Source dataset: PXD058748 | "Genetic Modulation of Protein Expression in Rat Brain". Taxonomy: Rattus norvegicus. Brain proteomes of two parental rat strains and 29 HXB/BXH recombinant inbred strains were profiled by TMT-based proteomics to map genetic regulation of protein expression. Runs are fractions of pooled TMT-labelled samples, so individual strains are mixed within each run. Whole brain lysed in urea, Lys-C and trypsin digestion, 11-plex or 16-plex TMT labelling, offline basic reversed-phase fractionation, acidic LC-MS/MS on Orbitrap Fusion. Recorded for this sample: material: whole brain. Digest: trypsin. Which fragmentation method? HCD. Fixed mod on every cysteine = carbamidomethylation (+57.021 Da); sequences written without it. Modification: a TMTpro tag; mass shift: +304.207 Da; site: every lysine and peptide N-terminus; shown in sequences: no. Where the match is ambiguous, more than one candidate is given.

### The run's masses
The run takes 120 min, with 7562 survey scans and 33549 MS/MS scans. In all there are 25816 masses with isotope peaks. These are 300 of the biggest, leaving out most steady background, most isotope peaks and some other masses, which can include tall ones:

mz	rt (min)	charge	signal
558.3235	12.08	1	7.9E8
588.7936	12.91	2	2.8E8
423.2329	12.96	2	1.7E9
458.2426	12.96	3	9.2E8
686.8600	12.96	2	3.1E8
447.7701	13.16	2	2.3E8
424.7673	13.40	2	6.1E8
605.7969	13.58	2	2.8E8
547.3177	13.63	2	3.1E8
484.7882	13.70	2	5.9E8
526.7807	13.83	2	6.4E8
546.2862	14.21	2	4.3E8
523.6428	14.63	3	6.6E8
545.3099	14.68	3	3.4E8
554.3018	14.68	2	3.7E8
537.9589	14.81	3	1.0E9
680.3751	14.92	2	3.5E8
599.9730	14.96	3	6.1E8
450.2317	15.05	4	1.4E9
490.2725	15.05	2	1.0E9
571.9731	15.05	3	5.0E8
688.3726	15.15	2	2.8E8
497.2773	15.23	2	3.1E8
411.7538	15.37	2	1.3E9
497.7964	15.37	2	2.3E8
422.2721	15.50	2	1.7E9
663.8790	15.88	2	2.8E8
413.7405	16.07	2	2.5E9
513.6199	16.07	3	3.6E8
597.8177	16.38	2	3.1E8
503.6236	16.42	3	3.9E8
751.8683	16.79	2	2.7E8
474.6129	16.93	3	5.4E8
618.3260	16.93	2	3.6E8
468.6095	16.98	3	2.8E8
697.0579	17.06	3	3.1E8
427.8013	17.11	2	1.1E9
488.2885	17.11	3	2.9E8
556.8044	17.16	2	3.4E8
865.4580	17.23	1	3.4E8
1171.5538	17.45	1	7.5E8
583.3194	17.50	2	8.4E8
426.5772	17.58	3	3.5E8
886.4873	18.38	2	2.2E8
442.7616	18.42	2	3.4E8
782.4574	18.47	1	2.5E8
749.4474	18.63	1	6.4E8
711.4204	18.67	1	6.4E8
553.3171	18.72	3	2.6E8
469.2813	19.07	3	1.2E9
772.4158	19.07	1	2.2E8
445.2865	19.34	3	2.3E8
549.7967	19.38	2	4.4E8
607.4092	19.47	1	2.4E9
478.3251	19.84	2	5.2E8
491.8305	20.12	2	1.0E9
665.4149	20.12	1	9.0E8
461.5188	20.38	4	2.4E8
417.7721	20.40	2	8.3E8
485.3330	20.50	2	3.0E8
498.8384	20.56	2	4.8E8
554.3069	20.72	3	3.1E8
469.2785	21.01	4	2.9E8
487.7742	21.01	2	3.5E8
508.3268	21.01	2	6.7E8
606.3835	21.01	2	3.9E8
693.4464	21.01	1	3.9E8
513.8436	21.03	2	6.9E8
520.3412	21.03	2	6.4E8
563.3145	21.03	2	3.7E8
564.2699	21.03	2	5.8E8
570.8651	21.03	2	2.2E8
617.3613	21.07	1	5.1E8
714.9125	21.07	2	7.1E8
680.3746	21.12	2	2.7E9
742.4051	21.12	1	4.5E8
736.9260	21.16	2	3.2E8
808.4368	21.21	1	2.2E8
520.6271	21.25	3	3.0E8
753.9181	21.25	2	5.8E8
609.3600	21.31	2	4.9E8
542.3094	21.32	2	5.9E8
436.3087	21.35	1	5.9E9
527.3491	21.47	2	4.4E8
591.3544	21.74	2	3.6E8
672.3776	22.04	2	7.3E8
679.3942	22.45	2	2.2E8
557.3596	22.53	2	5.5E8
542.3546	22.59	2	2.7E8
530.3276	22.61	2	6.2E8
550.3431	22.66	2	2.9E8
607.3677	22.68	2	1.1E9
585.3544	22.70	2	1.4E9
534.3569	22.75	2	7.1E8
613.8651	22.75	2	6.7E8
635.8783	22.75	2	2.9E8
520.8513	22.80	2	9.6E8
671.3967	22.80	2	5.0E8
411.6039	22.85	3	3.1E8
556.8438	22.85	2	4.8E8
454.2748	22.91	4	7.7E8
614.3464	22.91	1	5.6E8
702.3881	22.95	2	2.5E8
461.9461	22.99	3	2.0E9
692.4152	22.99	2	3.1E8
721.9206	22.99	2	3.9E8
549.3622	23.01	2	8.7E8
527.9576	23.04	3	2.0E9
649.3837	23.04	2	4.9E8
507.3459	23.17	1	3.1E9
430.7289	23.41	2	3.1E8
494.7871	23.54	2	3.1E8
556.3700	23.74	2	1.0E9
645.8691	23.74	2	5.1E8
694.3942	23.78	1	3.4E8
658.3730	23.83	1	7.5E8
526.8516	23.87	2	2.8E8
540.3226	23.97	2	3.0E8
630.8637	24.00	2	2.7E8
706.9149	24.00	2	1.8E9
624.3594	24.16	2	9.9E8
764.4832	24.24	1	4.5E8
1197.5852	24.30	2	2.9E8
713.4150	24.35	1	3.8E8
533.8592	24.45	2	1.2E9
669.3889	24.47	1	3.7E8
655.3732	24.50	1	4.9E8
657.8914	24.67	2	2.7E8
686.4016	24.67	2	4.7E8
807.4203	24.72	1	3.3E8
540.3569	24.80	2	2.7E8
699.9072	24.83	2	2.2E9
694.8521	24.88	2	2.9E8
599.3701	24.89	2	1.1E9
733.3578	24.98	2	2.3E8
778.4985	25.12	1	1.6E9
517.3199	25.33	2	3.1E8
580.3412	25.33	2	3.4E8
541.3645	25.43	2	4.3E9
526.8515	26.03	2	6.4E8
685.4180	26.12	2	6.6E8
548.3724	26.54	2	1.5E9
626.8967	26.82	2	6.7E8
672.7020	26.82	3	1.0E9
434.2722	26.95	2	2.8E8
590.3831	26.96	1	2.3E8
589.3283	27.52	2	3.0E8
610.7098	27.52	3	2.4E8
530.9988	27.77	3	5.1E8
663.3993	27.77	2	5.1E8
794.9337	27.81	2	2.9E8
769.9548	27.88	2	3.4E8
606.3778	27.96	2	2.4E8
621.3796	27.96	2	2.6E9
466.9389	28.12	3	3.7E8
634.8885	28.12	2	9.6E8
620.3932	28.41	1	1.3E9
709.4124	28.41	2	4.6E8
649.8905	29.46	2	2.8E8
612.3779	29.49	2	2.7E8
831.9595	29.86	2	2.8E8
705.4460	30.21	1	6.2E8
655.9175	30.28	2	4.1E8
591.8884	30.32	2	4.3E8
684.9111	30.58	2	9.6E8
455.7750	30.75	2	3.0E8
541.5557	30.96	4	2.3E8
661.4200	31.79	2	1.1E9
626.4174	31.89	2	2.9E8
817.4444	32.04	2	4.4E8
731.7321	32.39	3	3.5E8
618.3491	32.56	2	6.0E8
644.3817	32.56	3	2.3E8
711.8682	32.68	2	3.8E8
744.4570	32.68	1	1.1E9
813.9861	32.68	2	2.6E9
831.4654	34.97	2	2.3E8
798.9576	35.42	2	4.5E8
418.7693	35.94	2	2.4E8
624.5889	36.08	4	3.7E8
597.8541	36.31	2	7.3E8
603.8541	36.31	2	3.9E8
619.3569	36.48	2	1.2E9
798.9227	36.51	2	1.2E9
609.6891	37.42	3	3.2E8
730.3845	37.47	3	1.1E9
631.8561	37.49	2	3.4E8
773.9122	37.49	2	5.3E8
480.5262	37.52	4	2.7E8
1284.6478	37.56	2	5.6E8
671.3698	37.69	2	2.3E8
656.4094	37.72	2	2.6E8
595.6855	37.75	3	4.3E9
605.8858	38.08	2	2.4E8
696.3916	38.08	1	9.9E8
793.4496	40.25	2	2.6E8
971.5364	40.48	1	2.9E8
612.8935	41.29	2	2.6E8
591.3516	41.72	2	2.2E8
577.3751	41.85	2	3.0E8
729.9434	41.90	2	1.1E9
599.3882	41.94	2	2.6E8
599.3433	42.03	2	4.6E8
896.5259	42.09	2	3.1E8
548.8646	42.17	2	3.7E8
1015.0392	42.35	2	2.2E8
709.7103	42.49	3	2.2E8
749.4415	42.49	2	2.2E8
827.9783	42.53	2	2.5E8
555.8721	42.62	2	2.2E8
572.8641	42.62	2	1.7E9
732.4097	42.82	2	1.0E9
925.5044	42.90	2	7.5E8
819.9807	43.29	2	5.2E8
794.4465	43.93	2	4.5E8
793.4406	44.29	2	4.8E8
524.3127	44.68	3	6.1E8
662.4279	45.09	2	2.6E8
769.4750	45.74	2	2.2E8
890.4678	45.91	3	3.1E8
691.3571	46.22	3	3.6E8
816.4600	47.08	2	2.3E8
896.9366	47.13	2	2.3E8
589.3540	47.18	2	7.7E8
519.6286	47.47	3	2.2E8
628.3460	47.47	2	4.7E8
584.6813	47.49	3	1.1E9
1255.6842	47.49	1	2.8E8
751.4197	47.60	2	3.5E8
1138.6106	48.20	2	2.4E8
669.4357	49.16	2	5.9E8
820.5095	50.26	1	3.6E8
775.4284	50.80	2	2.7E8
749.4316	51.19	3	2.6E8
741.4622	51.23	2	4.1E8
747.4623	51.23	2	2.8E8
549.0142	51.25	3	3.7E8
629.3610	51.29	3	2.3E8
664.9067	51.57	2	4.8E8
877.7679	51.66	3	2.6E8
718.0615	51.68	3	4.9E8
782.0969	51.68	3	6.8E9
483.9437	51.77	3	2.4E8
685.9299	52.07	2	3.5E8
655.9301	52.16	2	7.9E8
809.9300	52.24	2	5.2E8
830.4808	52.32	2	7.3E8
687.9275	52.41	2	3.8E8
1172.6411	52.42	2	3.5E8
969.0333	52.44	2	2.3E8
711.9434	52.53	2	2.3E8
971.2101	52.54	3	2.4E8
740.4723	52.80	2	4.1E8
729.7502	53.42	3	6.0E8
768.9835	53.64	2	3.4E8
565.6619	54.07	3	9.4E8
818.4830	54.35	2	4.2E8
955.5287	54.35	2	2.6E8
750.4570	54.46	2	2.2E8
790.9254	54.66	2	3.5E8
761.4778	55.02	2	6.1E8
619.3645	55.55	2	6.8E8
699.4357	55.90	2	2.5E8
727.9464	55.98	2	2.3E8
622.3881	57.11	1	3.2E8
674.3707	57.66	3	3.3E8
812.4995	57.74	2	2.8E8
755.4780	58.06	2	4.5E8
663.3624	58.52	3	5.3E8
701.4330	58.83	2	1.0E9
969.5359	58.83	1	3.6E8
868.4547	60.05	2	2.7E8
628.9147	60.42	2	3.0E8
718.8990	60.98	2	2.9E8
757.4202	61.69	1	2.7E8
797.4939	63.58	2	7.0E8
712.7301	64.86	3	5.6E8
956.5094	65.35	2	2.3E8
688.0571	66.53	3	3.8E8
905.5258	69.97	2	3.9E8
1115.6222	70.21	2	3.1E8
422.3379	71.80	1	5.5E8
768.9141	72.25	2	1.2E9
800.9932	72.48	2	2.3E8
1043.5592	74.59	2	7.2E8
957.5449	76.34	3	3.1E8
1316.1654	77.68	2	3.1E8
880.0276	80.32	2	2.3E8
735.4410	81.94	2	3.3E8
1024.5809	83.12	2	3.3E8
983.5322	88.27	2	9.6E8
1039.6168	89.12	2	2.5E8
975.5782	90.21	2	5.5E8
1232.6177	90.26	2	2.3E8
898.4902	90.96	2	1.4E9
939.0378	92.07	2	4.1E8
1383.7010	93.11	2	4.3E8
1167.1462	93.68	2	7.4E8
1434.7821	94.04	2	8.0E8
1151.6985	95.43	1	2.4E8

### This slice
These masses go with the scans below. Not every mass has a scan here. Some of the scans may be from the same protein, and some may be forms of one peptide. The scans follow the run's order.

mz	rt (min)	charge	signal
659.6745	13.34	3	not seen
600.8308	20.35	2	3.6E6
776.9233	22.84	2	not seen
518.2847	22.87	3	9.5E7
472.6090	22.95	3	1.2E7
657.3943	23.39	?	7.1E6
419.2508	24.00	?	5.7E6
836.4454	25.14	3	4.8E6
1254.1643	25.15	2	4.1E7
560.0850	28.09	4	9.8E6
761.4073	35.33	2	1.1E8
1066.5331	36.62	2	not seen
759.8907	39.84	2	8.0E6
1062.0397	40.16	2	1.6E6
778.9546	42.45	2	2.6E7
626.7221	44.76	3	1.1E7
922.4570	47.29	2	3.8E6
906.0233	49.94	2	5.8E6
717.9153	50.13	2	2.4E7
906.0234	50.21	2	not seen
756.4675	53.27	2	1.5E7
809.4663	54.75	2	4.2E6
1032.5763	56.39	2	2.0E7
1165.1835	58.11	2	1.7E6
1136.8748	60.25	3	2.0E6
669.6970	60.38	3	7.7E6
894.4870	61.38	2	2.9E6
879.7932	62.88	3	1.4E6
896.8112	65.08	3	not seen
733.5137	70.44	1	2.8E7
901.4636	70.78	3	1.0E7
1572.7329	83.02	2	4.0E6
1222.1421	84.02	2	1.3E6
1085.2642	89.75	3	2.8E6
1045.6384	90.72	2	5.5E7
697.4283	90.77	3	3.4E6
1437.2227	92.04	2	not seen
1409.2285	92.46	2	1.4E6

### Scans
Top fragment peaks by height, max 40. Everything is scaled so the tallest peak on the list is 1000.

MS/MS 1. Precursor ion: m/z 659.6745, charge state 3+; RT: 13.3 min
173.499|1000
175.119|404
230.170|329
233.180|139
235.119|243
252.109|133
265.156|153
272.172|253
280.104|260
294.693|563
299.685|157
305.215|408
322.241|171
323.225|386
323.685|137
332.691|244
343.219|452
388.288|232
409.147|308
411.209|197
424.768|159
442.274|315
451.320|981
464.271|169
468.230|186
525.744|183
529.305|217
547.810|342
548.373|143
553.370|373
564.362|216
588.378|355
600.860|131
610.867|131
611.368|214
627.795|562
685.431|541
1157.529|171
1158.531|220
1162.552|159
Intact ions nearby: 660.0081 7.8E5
Assigned peaks: 451.320 y1; 588.378 y2; 294.693 y2^2; 685.431 y3; 343.219 y3^2; 464.271 y6^2; 442.274 b1; 529.305 b2; 265.156 b2^2; 411.209 b4^2; 468.230 b5^2; 525.744 b6^2; 305.215 cleaved tag
Top candidate: HSYENDGGQPHK, almost certain

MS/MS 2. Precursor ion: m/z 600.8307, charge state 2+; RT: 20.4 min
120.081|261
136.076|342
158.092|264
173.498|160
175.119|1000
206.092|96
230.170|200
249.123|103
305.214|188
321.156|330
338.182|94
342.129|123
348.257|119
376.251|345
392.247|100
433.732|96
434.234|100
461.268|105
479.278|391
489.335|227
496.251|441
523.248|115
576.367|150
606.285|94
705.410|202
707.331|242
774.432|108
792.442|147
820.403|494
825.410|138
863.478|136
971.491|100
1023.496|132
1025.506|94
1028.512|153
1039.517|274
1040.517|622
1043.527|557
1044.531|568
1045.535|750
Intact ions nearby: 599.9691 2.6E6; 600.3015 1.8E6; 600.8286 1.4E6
Assigned peaks: 175.119 y1; 496.251 y4; 825.410 y7; 376.251 b1; 489.335 b2; 576.367 b3; 705.410 b4; 792.442 b5; 158.092 y1-NH3; 774.432 b5-H2O; 348.257 a1; 136.076 Imm-Y; 305.214 cleaved tag
Top candidate: ALSESYAR, more likely than not / ALSESAYR, less likely
The order of two neighbouring residues is in doubt.

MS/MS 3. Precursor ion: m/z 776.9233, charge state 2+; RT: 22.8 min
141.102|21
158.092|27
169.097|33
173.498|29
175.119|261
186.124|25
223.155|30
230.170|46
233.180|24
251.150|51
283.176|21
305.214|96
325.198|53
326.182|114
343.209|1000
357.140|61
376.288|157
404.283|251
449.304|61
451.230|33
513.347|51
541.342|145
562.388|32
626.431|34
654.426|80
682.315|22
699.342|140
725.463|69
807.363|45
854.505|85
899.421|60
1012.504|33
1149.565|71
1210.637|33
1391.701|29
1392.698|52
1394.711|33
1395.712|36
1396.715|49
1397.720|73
Assigned peaks: 175.119 y1; 343.209 y3; 699.342 y7; 899.421 y9; 1012.504 y10; 1149.565 y11; 404.283 b1; 541.342 b2; 654.426 b3; 725.463 b4; 854.505 b5; 1210.637 b9; 158.092 y1-NH3; 325.198 y3-H2O; 326.182 y3-NH3; 682.315 y7-NH3; 376.288 a1; 513.347 a2; 626.431 a3; 141.102 internal PA-CO; 169.097 internal PA; 223.155 internal HL-CO; 251.150 internal HL; 357.140 internal PSGD; 451.230 internal HLAE; 305.214 cleaved tag
Top candidate: VHLAEPSGDPAR, almost certain

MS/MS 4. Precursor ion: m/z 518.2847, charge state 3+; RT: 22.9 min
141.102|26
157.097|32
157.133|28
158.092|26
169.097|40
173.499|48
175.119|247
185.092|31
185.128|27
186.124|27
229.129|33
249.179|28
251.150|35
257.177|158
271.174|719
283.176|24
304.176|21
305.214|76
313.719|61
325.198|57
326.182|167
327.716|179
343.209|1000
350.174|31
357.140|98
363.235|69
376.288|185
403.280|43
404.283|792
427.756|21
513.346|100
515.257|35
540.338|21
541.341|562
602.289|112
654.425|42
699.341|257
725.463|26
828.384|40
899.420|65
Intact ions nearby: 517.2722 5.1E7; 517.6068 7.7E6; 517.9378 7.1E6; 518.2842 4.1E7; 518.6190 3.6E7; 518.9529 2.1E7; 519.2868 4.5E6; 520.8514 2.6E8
The same neutral mass as scan 3, at another charge and at about the same time. The peaks in common include scan 3's b1, b2, b3, b4, y1, y3, y7 and y9.
Assigned peaks: 175.119 y1; 343.209 y3; 515.257 y5; 602.289 y6; 699.341 y7; 350.174 y7^2; 828.384 y8; 899.420 y9; 404.283 b1; 541.341 b2; 271.174 b2^2; 654.425 b3; 327.716 b3^2; 725.463 b4; 363.235 b4^2; 427.756 b5^2; 158.092 y1-NH3; 229.129 y2-NH3; 325.198 y3-H2O; 326.182 y3-NH3; 376.288 a1; 513.346 a2; 141.102 internal PA-CO; 157.097 internal PS-CO; 157.133 internal LA-CO; 169.097 internal PA; 185.092 internal PS; 185.128 internal LA; 251.150 internal HL; 357.140 internal PSGD; 305.214 cleaved tag
Top candidate: VHLAEPSGDPAR, almost certain

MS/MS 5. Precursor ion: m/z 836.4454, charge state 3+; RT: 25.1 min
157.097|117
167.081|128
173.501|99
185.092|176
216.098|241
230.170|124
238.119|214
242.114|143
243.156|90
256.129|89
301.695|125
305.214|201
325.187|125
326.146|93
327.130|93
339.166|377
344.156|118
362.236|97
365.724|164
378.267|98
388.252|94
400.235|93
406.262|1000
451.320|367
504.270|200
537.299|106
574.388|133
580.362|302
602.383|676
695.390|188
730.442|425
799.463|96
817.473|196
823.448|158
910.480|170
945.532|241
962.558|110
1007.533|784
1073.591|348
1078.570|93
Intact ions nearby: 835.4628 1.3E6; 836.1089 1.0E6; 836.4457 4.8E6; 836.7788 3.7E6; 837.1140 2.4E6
Assigned peaks: 451.320 y1; 580.362 y2; 695.390 y3; 823.448 y5; 910.480 y6; 1007.533 y7; 504.270 y7^2; 1078.570 y8; 406.262 b1; 602.383 b3; 730.442 b4; 817.473 b5; 945.532 b6; 1073.591 b7; 799.463 b5-H2O; 378.267 a1; 574.388 a3; 157.097 internal PS-CO; 167.081 internal PS-H2O; 185.092 internal PS; 216.098 internal QS; 238.119 internal PSA-H2O; 242.114 internal PSG; 256.129 internal PSA; 325.187 internal PVQ; 326.146 internal QSQ-H2O; 344.156 internal QSQ; 305.214 cleaved tag
Top candidate: TPVQSQQPSATAPSGADEK, almost certain

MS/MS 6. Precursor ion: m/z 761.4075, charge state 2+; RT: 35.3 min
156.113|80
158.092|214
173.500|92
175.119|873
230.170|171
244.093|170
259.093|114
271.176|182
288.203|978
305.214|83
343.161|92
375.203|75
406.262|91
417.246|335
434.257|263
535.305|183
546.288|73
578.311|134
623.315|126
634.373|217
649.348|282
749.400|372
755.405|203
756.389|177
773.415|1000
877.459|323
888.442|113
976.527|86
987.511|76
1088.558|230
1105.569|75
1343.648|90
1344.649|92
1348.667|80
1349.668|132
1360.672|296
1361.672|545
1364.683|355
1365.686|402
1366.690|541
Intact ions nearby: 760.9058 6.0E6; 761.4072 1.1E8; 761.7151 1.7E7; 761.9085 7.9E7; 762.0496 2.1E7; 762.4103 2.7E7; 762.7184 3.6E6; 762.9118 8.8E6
Assigned peaks: 175.119 y1; 288.203 y2; 417.246 y3; 546.288 y4; 773.415 y6; 888.442 y7; 987.511 y8; 1088.558 y9; 434.257 b1; 535.305 b2; 634.373 b3; 749.400 b4; 877.459 b5; 976.527 b6; 1105.569 b7; 158.092 y1-NH3; 271.176 y2-NH3; 755.405 y6-H2O; 756.389 y6-NH3; 406.262 a1; 244.093 internal DQ; 259.093 internal EE; 343.161 internal VDQ; 305.214 cleaved tag
Top candidate: ETVDQVEELR, almost certain

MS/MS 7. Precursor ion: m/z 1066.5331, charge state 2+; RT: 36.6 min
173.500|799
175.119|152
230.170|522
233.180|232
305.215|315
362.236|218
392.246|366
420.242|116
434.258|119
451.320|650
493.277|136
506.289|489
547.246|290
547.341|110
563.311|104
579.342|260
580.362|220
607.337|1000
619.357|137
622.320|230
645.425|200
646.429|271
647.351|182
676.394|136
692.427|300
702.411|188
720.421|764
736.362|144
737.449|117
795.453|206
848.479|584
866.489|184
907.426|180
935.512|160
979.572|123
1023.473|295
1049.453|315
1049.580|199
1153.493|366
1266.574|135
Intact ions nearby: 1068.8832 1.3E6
Assigned peaks: 451.320 y1; 580.362 y2; 795.453 y4; 866.489 y5; 979.572 y6; 362.236 b1; 493.277 b2; 622.320 b3; 736.362 b4; 907.426 b6; 1153.493 b8; 1266.574 b9; 848.479 y5-H2O; 305.215 cleaved tag
Top candidate: GMENGNMDLASQEK, almost certain

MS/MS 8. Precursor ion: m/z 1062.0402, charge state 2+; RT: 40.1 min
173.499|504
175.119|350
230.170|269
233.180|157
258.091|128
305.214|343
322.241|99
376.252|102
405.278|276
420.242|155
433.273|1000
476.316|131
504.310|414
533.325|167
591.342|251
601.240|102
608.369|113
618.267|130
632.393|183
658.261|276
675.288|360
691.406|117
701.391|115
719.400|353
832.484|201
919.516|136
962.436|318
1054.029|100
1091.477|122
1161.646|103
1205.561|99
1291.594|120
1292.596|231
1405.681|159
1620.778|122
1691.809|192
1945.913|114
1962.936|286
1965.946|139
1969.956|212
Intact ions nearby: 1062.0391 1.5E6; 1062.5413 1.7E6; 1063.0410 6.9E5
Assigned peaks: 175.119 y1; 618.267 y5; 675.288 y6; 962.436 y9; 1091.477 y10; 1291.594 y12; 433.273 b1; 504.310 b2; 591.342 b3; 719.400 b4; 832.484 b5; 919.516 b6; 1161.646 b8; 601.240 y5-NH3; 658.261 y6-NH3; 701.391 b4-H2O; 405.278 a1; 476.316 a2; 691.406 a4; 258.091 internal PC; 305.214 cleaved tag
Top candidate: QASQLSLESTVGPCGER, almost certain

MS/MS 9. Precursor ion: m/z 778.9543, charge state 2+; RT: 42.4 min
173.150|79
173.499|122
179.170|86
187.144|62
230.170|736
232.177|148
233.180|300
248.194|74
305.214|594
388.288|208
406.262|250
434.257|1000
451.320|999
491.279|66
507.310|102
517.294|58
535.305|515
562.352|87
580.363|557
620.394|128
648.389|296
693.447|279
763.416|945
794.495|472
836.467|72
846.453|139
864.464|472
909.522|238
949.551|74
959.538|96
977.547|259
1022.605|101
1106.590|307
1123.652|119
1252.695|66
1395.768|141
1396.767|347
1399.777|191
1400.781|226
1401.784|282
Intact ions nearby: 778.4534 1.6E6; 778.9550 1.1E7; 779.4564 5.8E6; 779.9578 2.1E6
Assigned peaks: 451.320 y1; 580.363 y2; 693.447 y3; 794.495 y4; 909.522 y5; 1022.605 y6; 1123.652 y7; 434.257 b1; 535.305 b2; 648.389 b3; 763.416 b4; 864.464 b5; 977.547 b6; 1106.590 b7; 562.352 y2-H2O; 517.294 b2-H2O; 846.453 b5-H2O; 959.538 b6-H2O; 406.262 a1; 507.310 a2; 620.394 a3; 836.467 a5; 949.551 a6; 305.214 cleaved tag
Top candidate: ETLDTLEK, almost certain

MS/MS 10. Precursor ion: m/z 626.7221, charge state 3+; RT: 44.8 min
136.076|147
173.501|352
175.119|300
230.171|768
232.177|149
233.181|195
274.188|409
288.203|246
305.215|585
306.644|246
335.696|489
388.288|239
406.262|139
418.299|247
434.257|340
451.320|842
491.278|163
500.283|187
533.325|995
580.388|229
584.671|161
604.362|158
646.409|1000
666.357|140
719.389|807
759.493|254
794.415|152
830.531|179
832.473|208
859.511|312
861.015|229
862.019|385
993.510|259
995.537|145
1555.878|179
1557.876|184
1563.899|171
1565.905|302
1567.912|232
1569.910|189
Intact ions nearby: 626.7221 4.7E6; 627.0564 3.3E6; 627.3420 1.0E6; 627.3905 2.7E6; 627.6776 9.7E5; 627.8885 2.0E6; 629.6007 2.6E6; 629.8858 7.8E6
Assigned peaks: 451.320 y1; 580.388 y4^2; 434.257 b1; 491.278 b2; 604.362 b3; 719.389 b4; 832.473 b5; 995.537 b6; 406.262 a1; 136.076 Imm-Y; 305.215 cleaved tag
Top candidate: EGLDIYKK, almost certain

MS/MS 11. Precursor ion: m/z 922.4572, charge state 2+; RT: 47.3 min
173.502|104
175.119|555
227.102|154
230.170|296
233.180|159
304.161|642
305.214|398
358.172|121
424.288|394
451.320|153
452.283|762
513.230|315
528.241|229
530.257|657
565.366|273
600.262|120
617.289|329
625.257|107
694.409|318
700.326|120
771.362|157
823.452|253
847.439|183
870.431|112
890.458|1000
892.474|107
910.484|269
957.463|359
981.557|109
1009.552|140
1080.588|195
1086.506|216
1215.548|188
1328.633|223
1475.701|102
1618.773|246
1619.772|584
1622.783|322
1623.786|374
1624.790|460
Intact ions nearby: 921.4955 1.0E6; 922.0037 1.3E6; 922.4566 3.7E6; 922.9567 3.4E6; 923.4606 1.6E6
Assigned peaks: 175.119 y1; 304.161 y2; 530.257 y4; 617.289 y5; 452.283 b1; 565.366 b2; 694.409 b3; 823.452 b4; 910.484 b5; 1009.552 b6; 1080.588 b7; 513.230 y4-NH3; 600.262 y5-NH3; 700.326 y6-CH4SO; 771.362 y7-CH4SO; 870.431 y8-CH4SO; 957.463 y9-CH4SO; 1086.506 y10-CH4SO; 1215.548 y11-CH4SO; 1328.633 y12-CH4SO; 892.474 b5-H2O; 424.288 a1; 981.557 a6; 890.458 prec-CH4SO^2; 227.102 internal PE; 305.214 cleaved tag
Top candidate: FLEESVAM[Oxidation]SPEER, almost certain

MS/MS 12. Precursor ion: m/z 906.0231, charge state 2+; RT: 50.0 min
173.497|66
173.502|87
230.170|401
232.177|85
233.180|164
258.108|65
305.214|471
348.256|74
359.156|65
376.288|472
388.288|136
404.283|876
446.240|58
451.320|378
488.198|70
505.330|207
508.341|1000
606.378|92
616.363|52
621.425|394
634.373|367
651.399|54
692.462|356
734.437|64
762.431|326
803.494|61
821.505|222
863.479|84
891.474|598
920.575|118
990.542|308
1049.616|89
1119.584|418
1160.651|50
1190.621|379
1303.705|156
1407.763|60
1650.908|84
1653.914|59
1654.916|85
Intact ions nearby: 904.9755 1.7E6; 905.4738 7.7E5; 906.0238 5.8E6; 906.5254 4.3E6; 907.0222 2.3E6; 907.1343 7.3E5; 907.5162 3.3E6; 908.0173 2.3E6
Assigned peaks: 451.320 y1; 508.341 y2; 621.425 y3; 692.462 y4; 821.505 y5; 920.575 y6; 1049.616 y7; 1407.763 y10; 404.283 b1; 505.330 b2; 634.373 b3; 762.431 b4; 891.474 b5; 990.542 b6; 1119.584 b7; 1190.621 b8; 1303.705 b9; 803.494 y5-H2O; 1160.651 y8-NH3; 616.363 b3-H2O; 376.288 a1; 606.378 a3; 734.437 a4; 863.479 a5; 258.108 internal EQ; 359.156 internal TEQ; 488.198 internal TEQE; 305.214 cleaved tag
Top candidate: VTEQEVEAIGK, almost certain

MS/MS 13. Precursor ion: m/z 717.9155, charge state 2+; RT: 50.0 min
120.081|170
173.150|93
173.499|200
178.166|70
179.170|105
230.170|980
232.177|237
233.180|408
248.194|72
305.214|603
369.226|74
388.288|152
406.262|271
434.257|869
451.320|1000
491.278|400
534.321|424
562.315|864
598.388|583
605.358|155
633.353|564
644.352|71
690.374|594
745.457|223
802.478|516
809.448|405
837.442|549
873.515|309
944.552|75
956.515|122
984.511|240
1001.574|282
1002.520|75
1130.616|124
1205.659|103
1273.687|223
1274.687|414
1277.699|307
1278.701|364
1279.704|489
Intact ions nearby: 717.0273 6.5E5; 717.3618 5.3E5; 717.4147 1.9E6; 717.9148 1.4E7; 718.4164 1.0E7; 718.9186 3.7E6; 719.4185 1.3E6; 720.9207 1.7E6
Assigned peaks: 451.320 y1; 598.388 y2; 745.457 y3; 802.478 y4; 873.515 y5; 944.552 y6; 1001.574 y7; 434.257 b1; 491.278 b2; 562.315 b3; 633.353 b4; 690.374 b5; 837.442 b6; 984.511 b7; 406.262 a1; 534.321 a3; 605.358 a4; 809.448 a6; 956.515 a7; 120.081 Imm-F; 305.214 cleaved tag
Top candidate: EGAAGFFK, almost certain

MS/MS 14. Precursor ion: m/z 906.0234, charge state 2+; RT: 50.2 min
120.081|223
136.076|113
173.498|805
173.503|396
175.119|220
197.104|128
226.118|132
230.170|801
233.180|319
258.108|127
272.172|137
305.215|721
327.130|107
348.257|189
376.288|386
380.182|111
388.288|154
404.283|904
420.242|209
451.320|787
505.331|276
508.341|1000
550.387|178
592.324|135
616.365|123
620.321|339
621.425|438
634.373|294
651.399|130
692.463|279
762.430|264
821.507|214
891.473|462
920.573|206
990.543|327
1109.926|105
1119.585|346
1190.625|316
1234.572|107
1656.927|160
Same precursor as scan 12 and at about the same time. Recurring here: that scan's b7, b8, y1, y2, y3, y4, y5 and y6.
Assigned peaks: 451.320 y1; 508.341 y2; 621.425 y3; 692.463 y4; 821.507 y5; 920.573 y6; 404.283 b1; 505.331 b2; 634.373 b3; 762.430 b4; 891.473 b5; 990.543 b6; 1119.585 b7; 1190.625 b8; 616.365 b3-H2O; 376.288 a1; 258.108 internal EQ; 305.215 cleaved tag
Top candidate: VTEQEVEAIGK, almost certain

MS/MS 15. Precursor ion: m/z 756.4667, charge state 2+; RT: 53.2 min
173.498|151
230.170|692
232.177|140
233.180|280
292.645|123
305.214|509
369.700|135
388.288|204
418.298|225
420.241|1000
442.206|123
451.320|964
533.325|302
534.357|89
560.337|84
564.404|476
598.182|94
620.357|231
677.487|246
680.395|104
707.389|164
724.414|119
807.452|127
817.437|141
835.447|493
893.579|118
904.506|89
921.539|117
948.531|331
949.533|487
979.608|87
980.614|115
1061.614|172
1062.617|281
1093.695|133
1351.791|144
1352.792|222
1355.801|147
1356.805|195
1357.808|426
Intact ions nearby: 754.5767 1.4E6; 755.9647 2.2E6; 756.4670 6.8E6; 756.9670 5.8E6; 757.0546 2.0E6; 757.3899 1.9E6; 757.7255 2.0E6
Assigned peaks: 451.320 y1; 564.404 y2; 677.487 y3; 979.608 y6; 420.241 b1; 533.325 b2; 620.357 b3; 707.389 b4; 835.447 b5; 948.531 b6; 1061.614 b7; 817.437 b5-H2O; 807.452 a5; 305.214 cleaved tag
Top candidate: DLSSQLLK, almost certain

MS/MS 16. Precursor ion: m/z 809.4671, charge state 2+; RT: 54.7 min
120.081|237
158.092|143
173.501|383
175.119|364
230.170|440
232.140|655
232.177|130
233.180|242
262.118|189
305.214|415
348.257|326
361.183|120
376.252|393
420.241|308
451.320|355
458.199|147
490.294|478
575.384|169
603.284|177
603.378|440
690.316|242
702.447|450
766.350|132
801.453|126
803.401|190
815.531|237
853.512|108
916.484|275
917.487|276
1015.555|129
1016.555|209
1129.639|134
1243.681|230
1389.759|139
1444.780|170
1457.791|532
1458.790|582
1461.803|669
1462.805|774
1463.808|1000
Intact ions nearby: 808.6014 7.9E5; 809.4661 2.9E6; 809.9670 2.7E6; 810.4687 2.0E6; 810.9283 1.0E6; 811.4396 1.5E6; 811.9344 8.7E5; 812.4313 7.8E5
Assigned peaks: 175.119 y1; 232.140 y2; 361.183 y3; 603.284 y6; 690.316 y7; 803.401 y8; 916.484 y9; 1015.555 y10; 376.252 b1; 490.294 b2; 603.378 b3; 702.447 b4; 815.531 b5; 158.092 y1-NH3; 458.199 y4-NH3; 348.257 a1; 575.384 a3; 305.214 cleaved tag; 917.487 y9+i
Top candidate: ANLVLLSGANEGR, almost certain

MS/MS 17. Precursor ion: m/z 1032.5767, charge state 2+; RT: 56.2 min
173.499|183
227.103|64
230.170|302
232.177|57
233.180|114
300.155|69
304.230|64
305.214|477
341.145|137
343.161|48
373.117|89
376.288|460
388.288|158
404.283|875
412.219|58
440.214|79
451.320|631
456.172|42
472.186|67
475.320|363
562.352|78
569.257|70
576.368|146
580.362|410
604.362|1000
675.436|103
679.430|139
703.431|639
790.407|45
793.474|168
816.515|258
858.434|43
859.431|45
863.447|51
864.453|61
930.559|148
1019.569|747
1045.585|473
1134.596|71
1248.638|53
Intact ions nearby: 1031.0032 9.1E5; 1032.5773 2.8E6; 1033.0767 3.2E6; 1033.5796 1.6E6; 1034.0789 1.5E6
Assigned peaks: 451.320 y1; 580.362 y2; 679.430 y3; 793.474 y4; 1019.569 y6; 1134.596 y7; 1248.638 y8; 404.283 b1; 475.320 b2; 604.362 b3; 703.431 b4; 816.515 b5; 930.559 b6; 1045.585 b7; 562.352 y2-H2O; 376.288 a1; 576.368 a3; 675.436 a4; 227.103 internal PE; 300.155 internal AEV; 341.145 internal PEN; 343.161 internal LND; 440.214 internal LNDP; 456.172 internal NDPE; 569.257 internal PENVE; 305.214 cleaved tag
Top candidate: VAEVLNDPENVEK, almost certain

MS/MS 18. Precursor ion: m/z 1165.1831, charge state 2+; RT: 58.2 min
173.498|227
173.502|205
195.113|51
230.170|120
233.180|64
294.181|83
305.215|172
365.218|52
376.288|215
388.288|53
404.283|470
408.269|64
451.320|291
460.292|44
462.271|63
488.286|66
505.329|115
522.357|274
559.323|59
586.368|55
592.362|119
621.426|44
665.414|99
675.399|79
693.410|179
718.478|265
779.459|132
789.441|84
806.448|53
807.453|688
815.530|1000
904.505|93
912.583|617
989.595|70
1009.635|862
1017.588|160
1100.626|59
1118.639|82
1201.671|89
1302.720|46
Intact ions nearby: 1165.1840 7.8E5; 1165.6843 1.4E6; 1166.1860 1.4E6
Assigned peaks: 451.320 y1; 522.357 y2; 621.426 y3; 718.478 y4; 815.530 y5; 912.583 y6; 1009.635 y7; 404.283 b1; 505.329 b2; 592.362 b3; 693.410 b4; 807.453 b5; 904.505 b6; 1017.588 b7; 1118.639 b8; 675.399 b4-H2O; 789.441 b5-H2O; 1100.626 b8-H2O; 1201.671 b9-H2O; 1302.720 b10-H2O; 376.288 a1; 665.414 a4; 779.459 a5; 989.595 a7; 195.113 internal PP; 294.181 internal PPV; 365.218 internal PPVA; 462.271 internal PPPVA; 488.286 internal PPPPV; 559.323 internal PPPPVA; 305.215 cleaved tag
Top candidate: VTSTNPLTTTPPPPVAK, almost certain

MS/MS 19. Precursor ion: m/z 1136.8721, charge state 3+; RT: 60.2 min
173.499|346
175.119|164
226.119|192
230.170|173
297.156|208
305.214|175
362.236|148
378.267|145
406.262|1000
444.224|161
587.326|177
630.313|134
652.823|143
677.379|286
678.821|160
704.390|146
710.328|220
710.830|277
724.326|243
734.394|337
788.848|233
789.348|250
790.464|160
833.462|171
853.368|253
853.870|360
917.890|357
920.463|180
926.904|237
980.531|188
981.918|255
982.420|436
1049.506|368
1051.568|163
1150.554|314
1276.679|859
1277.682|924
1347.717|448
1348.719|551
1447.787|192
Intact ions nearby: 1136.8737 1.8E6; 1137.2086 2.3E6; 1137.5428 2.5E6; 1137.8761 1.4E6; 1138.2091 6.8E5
Assigned peaks: 175.119 y1; 587.326 y5; 734.394 y6; 833.462 y7; 980.531 y8; 1051.568 y9; 1276.679 y11; 1347.717 y12; 406.262 b1; 704.390 b5; 920.463 b7; 1049.506 b8; 1150.554 b9; 724.326 b11^2; 788.848 b12^2; 853.368 b13^2; 917.890 b14^2; 981.918 b15^2; 378.267 a1; 226.119 internal PQ; 297.156 internal APQ; 444.224 internal PQAF; 305.214 cleaved tag; 789.348 b12^2+i; 853.870 b13^2+i; 982.420 b15^2+i; 1277.682 y11+i; 1348.719 y12+i
Top candidate: TPSGGSEETHCEEEQVAPQAFVFGQNLR, almost certain

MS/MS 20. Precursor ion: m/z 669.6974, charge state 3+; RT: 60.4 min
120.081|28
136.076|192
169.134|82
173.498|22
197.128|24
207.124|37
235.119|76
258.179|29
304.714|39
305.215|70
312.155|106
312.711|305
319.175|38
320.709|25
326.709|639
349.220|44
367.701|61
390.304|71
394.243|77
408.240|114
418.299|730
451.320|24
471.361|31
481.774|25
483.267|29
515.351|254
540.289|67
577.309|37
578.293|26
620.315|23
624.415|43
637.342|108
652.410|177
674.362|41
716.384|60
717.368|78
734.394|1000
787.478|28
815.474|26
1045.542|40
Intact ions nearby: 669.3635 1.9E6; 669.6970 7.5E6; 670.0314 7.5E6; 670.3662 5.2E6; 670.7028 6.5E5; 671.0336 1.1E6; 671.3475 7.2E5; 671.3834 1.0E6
Assigned peaks: 483.267 y5; 540.289 y6; 637.342 y7; 319.175 y7^2; 734.394 y8; 367.701 y8^2; 1045.542 y11; 418.299 b1; 515.351 b2; 652.410 b3; 326.709 b3^2; 815.474 b4; 408.240 b4^2; 481.774 b5^2; 620.315 y7-NH3; 717.368 y8-NH3; 390.304 a1; 624.415 a3; 787.478 a4; 169.134 internal PV-CO; 197.128 internal PV; 207.124 internal PH-CO; 235.119 internal PH; 312.155 internal PVD; 120.081 Imm-F; 136.076 Imm-Y; 305.215 cleaved tag
Top candidate: LPHYFPVDPPGPGGPR, almost certain

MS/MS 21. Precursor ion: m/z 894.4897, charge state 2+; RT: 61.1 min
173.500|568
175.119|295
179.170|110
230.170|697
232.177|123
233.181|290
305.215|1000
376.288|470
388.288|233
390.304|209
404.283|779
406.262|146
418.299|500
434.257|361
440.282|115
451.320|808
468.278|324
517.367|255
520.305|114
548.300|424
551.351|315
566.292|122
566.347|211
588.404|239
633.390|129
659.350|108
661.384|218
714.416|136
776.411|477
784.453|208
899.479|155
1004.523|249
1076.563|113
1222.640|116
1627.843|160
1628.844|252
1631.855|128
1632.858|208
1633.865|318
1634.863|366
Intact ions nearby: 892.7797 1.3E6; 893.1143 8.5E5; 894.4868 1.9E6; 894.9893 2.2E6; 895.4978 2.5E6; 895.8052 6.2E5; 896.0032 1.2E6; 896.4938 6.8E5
Assigned peaks: 451.320 y1; 566.347 y2; 784.453 y4; 899.479 y5; 434.257 b1; 548.300 b2; 661.384 b3; 776.411 b4; 1004.523 b6; 406.262 a1; 520.305 a2; 633.390 a3; 305.215 cleaved tag
Top candidate: ENIDIDAFDK, almost certain

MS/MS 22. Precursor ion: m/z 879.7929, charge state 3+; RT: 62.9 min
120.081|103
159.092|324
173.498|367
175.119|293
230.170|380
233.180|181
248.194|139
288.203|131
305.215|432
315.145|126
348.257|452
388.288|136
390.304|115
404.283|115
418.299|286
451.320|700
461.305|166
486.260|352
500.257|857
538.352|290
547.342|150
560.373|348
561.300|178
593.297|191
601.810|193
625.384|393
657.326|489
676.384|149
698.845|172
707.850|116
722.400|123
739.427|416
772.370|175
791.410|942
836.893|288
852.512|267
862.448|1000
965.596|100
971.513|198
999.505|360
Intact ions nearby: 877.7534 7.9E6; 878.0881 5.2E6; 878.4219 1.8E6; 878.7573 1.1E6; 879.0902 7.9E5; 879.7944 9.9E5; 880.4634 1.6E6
Assigned peaks: 451.320 y1; 538.352 y2; 625.384 y3; 739.427 y4; 852.512 y5; 965.596 y6; 418.299 b1; 547.342 b2; 676.384 b3; 791.410 b4; 862.448 b5; 999.505 b6; 500.257 b6^2; 593.297 b7^2; 657.326 b8^2; 707.850 b9^2; 772.370 b10^2; 836.893 b11^2; 722.400 y4-NH3; 698.845 b9-H2O^2; 390.304 a1; 971.513 a6; 315.145 internal WQ; 159.092 Imm-W; 305.215 cleaved tag
Top candidate: IEEDAHWQTEELLNSSK, almost certain

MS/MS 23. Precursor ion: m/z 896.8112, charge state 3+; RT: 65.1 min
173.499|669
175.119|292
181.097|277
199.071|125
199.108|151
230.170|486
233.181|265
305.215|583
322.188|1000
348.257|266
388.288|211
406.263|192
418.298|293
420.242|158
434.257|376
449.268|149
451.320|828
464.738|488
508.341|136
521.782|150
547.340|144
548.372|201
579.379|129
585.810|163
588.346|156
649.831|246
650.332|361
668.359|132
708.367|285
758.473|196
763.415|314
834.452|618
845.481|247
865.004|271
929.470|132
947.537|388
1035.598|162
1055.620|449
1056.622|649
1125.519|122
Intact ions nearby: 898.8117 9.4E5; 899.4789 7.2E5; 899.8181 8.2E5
Assigned peaks: 175.119 y1; 588.346 y6; 845.481 y9; 1055.620 y11; 434.257 b1; 547.340 b2; 763.415 b4; 834.452 b5; 947.537 b6; 406.263 a1; 305.215 cleaved tag
Top candidate: ELSEALPETPM[Oxidation]DPITGVGVVASR, highly likely

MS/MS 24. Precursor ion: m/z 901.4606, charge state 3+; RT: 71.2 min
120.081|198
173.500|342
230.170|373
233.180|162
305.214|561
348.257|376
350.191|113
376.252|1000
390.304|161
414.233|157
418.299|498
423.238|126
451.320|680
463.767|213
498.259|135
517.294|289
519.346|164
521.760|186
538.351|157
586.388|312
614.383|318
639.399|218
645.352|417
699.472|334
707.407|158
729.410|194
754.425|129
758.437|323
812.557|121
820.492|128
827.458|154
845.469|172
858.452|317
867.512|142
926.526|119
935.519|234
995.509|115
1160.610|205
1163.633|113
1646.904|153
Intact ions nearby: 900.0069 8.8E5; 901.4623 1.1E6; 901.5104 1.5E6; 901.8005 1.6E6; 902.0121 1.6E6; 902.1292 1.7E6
Assigned peaks: 451.320 y1; 614.383 y2; 729.410 y3; 858.452 y4; 995.509 y5; 498.259 y5^2; 517.294 b2; 645.352 b3; 758.437 b4; 845.469 b5; 1160.610 b8; 827.458 b5-H2O; 926.526 b6-H2O; 120.081 Imm-F; 305.214 cleaved tag
Top candidate: PDQISVSEFVAETHEDYK, almost certain

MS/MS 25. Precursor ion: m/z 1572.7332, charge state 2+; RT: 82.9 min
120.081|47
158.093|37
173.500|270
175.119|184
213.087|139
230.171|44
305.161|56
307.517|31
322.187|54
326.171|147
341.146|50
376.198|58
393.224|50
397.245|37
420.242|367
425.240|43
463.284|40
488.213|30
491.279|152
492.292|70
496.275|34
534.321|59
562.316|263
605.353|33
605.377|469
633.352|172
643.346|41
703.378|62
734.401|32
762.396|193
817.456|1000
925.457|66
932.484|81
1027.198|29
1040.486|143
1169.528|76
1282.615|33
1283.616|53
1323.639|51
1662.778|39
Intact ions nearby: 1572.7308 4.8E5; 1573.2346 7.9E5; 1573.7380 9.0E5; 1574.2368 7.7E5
Assigned peaks: 175.119 y1; 322.187 y2; 393.224 y3; 492.292 y4; 605.377 y5; 817.456 y7; 932.484 y8; 1662.778 y14; 420.242 b1; 491.279 b2; 562.316 b3; 633.352 b4; 762.396 b5; 925.457 b6; 1040.486 b7; 1169.528 b8; 1282.615 b9; 158.093 y1-NH3; 305.161 y2-NH3; 376.198 y3-NH3; 703.378 y6-NH3; 463.284 a2; 534.321 a3; 734.401 a5; 213.087 internal DP; 326.171 internal PDI; 341.146 internal PQD; 425.240 internal PDIV; 488.213 internal PQDF; 496.275 internal PDIVA; 643.346 internal PDIVAF; 120.081 Imm-F
Top candidate: DAAAEYDELAEPQDFQDDPDIVAFR, almost certain

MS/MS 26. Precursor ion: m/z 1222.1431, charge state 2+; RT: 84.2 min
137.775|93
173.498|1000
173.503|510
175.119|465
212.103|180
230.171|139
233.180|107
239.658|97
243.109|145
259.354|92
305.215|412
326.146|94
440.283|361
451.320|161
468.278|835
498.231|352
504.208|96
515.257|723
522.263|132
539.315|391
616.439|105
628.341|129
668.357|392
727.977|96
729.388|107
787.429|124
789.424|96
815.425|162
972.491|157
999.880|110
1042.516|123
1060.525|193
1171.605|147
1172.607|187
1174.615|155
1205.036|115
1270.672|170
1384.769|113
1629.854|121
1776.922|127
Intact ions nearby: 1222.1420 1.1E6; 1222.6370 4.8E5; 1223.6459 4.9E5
Assigned peaks: 175.119 y1; 515.257 y4; 628.341 y5; 729.388 y6; 1171.605 y10; 1270.672 y11; 468.278 b1; 539.315 b2; 668.357 b3; 815.425 b4; 1060.525 b7; 498.231 y4-NH3; 1042.516 b7-H2O; 440.283 a1; 787.429 a4; 212.103 internal PN; 243.109 internal NQ; 305.215 cleaved tag; 1172.607 y10+i
Top candidate: YAEFSSALVSINQTIPNER, almost certain

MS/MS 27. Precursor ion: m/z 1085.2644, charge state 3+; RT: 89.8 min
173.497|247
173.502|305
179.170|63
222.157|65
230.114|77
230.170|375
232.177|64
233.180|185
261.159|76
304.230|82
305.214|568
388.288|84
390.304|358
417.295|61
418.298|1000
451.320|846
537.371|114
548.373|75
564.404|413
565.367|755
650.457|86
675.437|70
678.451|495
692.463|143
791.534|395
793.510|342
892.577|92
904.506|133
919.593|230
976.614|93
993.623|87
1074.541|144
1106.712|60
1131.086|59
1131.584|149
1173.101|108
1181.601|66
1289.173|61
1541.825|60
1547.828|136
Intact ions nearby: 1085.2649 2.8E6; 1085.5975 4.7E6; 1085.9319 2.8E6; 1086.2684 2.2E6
Assigned peaks: 451.320 y1; 564.404 y2; 692.463 y3; 793.510 y4; 892.577 y5; 993.623 y6; 1106.712 y7; 904.506 y13^2; 418.298 b1; 565.367 b2; 678.451 b3; 791.534 b4; 919.593 b5; 976.614 b6; 1074.541 b16^2; 1131.086 b17^2; 1181.601 b18^2; 675.437 y3-NH3; 1173.101 b18-NH3^2; 390.304 a1; 537.371 a2; 650.457 a3; 230.114 internal TQ; 261.159 internal FI; 305.214 cleaved tag; 1131.584 b17^2+i
Top candidate: LFILQGPEEDREAESELTVTQLK, almost certain

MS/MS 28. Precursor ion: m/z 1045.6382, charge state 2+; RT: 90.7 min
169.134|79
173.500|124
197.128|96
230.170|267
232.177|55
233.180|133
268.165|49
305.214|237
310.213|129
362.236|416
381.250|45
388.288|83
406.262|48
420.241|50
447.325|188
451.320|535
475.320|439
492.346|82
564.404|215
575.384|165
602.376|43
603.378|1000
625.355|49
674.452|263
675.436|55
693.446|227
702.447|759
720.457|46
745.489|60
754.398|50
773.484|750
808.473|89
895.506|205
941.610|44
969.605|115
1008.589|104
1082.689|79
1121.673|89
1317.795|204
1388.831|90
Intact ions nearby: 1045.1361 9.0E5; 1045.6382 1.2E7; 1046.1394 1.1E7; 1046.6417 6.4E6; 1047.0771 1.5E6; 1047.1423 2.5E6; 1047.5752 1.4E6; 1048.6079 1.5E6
Assigned peaks: 451.320 y1; 564.404 y2; 693.446 y3; 808.473 y4; 895.506 y5; 1008.589 y6; 1121.673 y7; 1317.795 y9; 1388.831 y10; 362.236 b1; 475.320 b2; 603.378 b3; 702.447 b4; 773.484 b5; 969.605 b7; 1082.689 b8; 675.436 y3-H2O; 447.325 a2; 575.384 a3; 674.452 a4; 745.489 a5; 941.610 a7; 169.134 internal PV-CO; 197.128 internal PV; 268.165 internal VAP; 310.213 internal PVL; 381.250 internal APVL; 625.355 internal PVLLSD; 305.214 cleaved tag
Top candidate: GLQVAPVLLSDELK, almost certain

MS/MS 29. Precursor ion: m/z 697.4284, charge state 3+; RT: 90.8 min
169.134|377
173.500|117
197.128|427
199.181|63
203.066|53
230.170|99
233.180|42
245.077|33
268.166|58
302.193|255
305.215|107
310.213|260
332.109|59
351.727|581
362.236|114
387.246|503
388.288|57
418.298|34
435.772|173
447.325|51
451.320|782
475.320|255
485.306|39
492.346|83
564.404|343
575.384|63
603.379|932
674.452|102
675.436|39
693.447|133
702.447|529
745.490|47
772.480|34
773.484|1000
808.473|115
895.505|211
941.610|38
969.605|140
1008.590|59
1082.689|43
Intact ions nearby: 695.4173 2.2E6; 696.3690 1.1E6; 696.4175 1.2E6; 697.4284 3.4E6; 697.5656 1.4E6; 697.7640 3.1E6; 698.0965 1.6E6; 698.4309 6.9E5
The same neutral mass as scan 28, in a different charge state and at about the same time. Recurring here: scan 28's b7, b8, y1, y2, y3, y4, y5 and y6.
Assigned peaks: 451.320 y1; 564.404 y2; 693.447 y3; 808.473 y4; 895.505 y5; 1008.590 y6; 362.236 b1; 475.320 b2; 603.379 b3; 702.447 b4; 773.484 b5; 969.605 b7; 1082.689 b8; 675.436 y3-H2O; 447.325 a2; 575.384 a3; 674.452 a4; 745.490 a5; 941.610 a7; 169.134 internal PV-CO; 197.128 internal PV; 203.066 internal SD; 245.077 internal DE; 268.166 internal VAP; 310.213 internal PVL; 332.109 internal SDE; 305.215 cleaved tag
Top candidate: GLQVAPVLLSDELK, almost certain

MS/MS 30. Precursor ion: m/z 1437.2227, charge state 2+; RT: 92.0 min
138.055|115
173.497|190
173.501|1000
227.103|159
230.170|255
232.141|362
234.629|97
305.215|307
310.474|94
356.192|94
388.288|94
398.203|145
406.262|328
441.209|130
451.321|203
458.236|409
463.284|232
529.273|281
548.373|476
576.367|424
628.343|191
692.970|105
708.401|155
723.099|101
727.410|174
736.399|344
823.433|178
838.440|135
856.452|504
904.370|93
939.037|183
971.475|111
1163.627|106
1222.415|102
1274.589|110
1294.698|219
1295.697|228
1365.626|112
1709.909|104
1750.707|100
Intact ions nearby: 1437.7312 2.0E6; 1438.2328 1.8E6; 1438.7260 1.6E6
Assigned peaks: 232.141 y2; 458.236 y4; 529.273 y5; 628.343 y6; 727.410 y7; 856.452 y8; 971.475 y9; 1294.698 y12; 1709.909 y16; 406.262 b1; 463.284 b2; 576.367 b3; 736.399 b4; 823.433 b5; 1365.626 b10; 441.209 y4-NH3; 838.440 y8-H2O; 548.373 a3; 708.401 a4; 227.103 internal PE; 305.215 cleaved tag; 1295.697 y12+i
Top candidate: TGLCSPEDNSLTPLLDEVVAPEGR, almost certain

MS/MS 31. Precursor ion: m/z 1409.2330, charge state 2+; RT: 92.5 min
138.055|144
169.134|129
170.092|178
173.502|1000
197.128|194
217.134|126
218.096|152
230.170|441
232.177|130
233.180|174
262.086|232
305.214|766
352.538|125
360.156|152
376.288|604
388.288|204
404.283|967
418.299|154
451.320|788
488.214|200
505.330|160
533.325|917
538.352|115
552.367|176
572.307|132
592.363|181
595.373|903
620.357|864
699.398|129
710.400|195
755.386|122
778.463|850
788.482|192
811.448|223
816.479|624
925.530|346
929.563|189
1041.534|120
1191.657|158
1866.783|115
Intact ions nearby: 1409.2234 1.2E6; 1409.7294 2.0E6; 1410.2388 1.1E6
Assigned peaks: 451.320 y1; 538.352 y2; 595.373 y3; 710.400 y4; 811.448 y5; 1041.534 y7; 404.283 b1; 533.325 b2; 620.357 b3; 816.479 b5; 929.563 b6; 1191.657 b8; 699.398 b4-H2O; 376.288 a1; 505.330 a2; 592.363 a3; 788.482 a5; 169.134 internal PV-CO; 197.128 internal PV; 572.307 internal PVIFD; 305.214 cleaved tag
Top candidate: VESPVIFDLEDLDTETDGSK, almost certain

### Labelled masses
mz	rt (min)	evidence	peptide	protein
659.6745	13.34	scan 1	HSYENDGGQPHK	Ncbp1
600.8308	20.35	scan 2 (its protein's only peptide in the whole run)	ALSESYAR (uncertain)	Brd3os, if the peptide is right (rests on one peptide)
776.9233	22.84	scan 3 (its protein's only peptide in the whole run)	VHLAEPSGDPAR	Phpt1 (rests on one peptide)
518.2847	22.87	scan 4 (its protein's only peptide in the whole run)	VHLAEPSGDPAR	Phpt1 (rests on one peptide)
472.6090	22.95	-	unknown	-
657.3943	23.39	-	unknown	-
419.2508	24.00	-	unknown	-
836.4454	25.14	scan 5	TPVQSQQPSATAPSGADEK	Psmd2
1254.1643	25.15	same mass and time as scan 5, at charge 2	TPVQSQQPSATAPSGADEK	Psmd2
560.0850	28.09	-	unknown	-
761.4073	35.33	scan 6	ETVDQVEELR	Dync1h1
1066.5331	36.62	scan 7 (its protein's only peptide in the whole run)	GMENGNMDLASQEK	Osbpl2 (rests on one peptide)
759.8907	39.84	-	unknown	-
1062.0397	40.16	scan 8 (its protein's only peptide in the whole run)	QASQLSLESTVGPCGER	Rims4 (rests on one peptide)
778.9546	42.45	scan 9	ETLDTLEK	Nrdc
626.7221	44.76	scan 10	EGLDIYKK	Picalm
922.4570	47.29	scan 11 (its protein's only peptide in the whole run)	FLEESVAM[Oxidation]SPEER	Uchl3 (rests on one peptide)
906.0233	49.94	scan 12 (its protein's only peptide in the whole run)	VTEQEVEAIGK	Dohh (rests on one peptide)
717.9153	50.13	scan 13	EGAAGFFK	Vps13a
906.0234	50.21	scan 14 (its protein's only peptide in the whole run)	VTEQEVEAIGK	Dohh (rests on one peptide)
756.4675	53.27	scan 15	DLSSQLLK	Dync1h1
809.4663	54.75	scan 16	ANLVLLSGANEGR	Nrdc
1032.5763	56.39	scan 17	VAEVLNDPENVEK	Klc1
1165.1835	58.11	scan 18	VTSTNPLTTTPPPPVAK	Asap2
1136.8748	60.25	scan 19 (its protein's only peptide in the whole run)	TPSGGSEETHCEEEQVAPQAFVFGQNLR	Ranbp3 (rests on one peptide)
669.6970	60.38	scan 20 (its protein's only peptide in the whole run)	LPHYFPVDPPGPGGPR	Macrod1 (rests on one peptide)
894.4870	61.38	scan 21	ENIDIDAFDK	Dennd4a
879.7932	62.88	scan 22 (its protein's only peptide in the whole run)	IEEDAHWQTEELLNSSK	Lrch1 (rests on one peptide)
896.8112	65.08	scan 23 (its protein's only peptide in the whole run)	ELSEALPETPM[Oxidation]DPITGVGVVASR	Mvb12b (rests on one peptide)
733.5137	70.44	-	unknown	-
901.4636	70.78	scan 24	PDQISVSEFVAETHEDYK	Asap2
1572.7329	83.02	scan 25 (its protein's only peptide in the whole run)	DAAAEYDELAEPQDFQDDPDIVAFR	Dctn4 (rests on one peptide)
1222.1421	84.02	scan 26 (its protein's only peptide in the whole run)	YAEFSSALVSINQTIPNER	Vps52 (rests on one peptide)
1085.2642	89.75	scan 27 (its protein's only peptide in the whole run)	LFILQGPEEDREAESELTVTQLK	Slc4a1ap (rests on one peptide)
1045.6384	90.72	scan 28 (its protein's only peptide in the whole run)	GLQVAPVLLSDELK	Mvd (rests on one peptide)
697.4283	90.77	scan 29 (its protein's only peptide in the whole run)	GLQVAPVLLSDELK	Mvd (rests on one peptide)
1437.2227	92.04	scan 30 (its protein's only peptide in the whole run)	TGLCSPEDNSLTPLLDEVVAPEGR	Fam171a2 (rests on one peptide)
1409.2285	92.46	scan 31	VESPVIFDLEDLDTETDGSK	Dennd4a

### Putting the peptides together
- Scans 6 and 15: 2 peptides of Cytoplasmic dynein 1 heavy chain 1 (Dync1h1, P38650). These scans cover residues 385-392 and 3208-3217 of its 4644 residues.
- Scans 9 and 16: 2 peptides of Nardilysin (Nrdc, P47245). These scans cover residues 398-405 and 618-630 of its 1161 residues.
- Scans 18 and 24: 2 peptides of ArfGAP with SH3 domain, ankyrin repeat and PH domain 2 (Asap2, A0A8I6GLF1). These scans cover residues 2-19 and 839-855 of its 1003 residues.
- Scans 21 and 31: 2 peptides of DENN domain containing 4A (Dennd4a, D4A518). These scans cover residues 1115-1134 and 1824-1833 of its 1873 residues.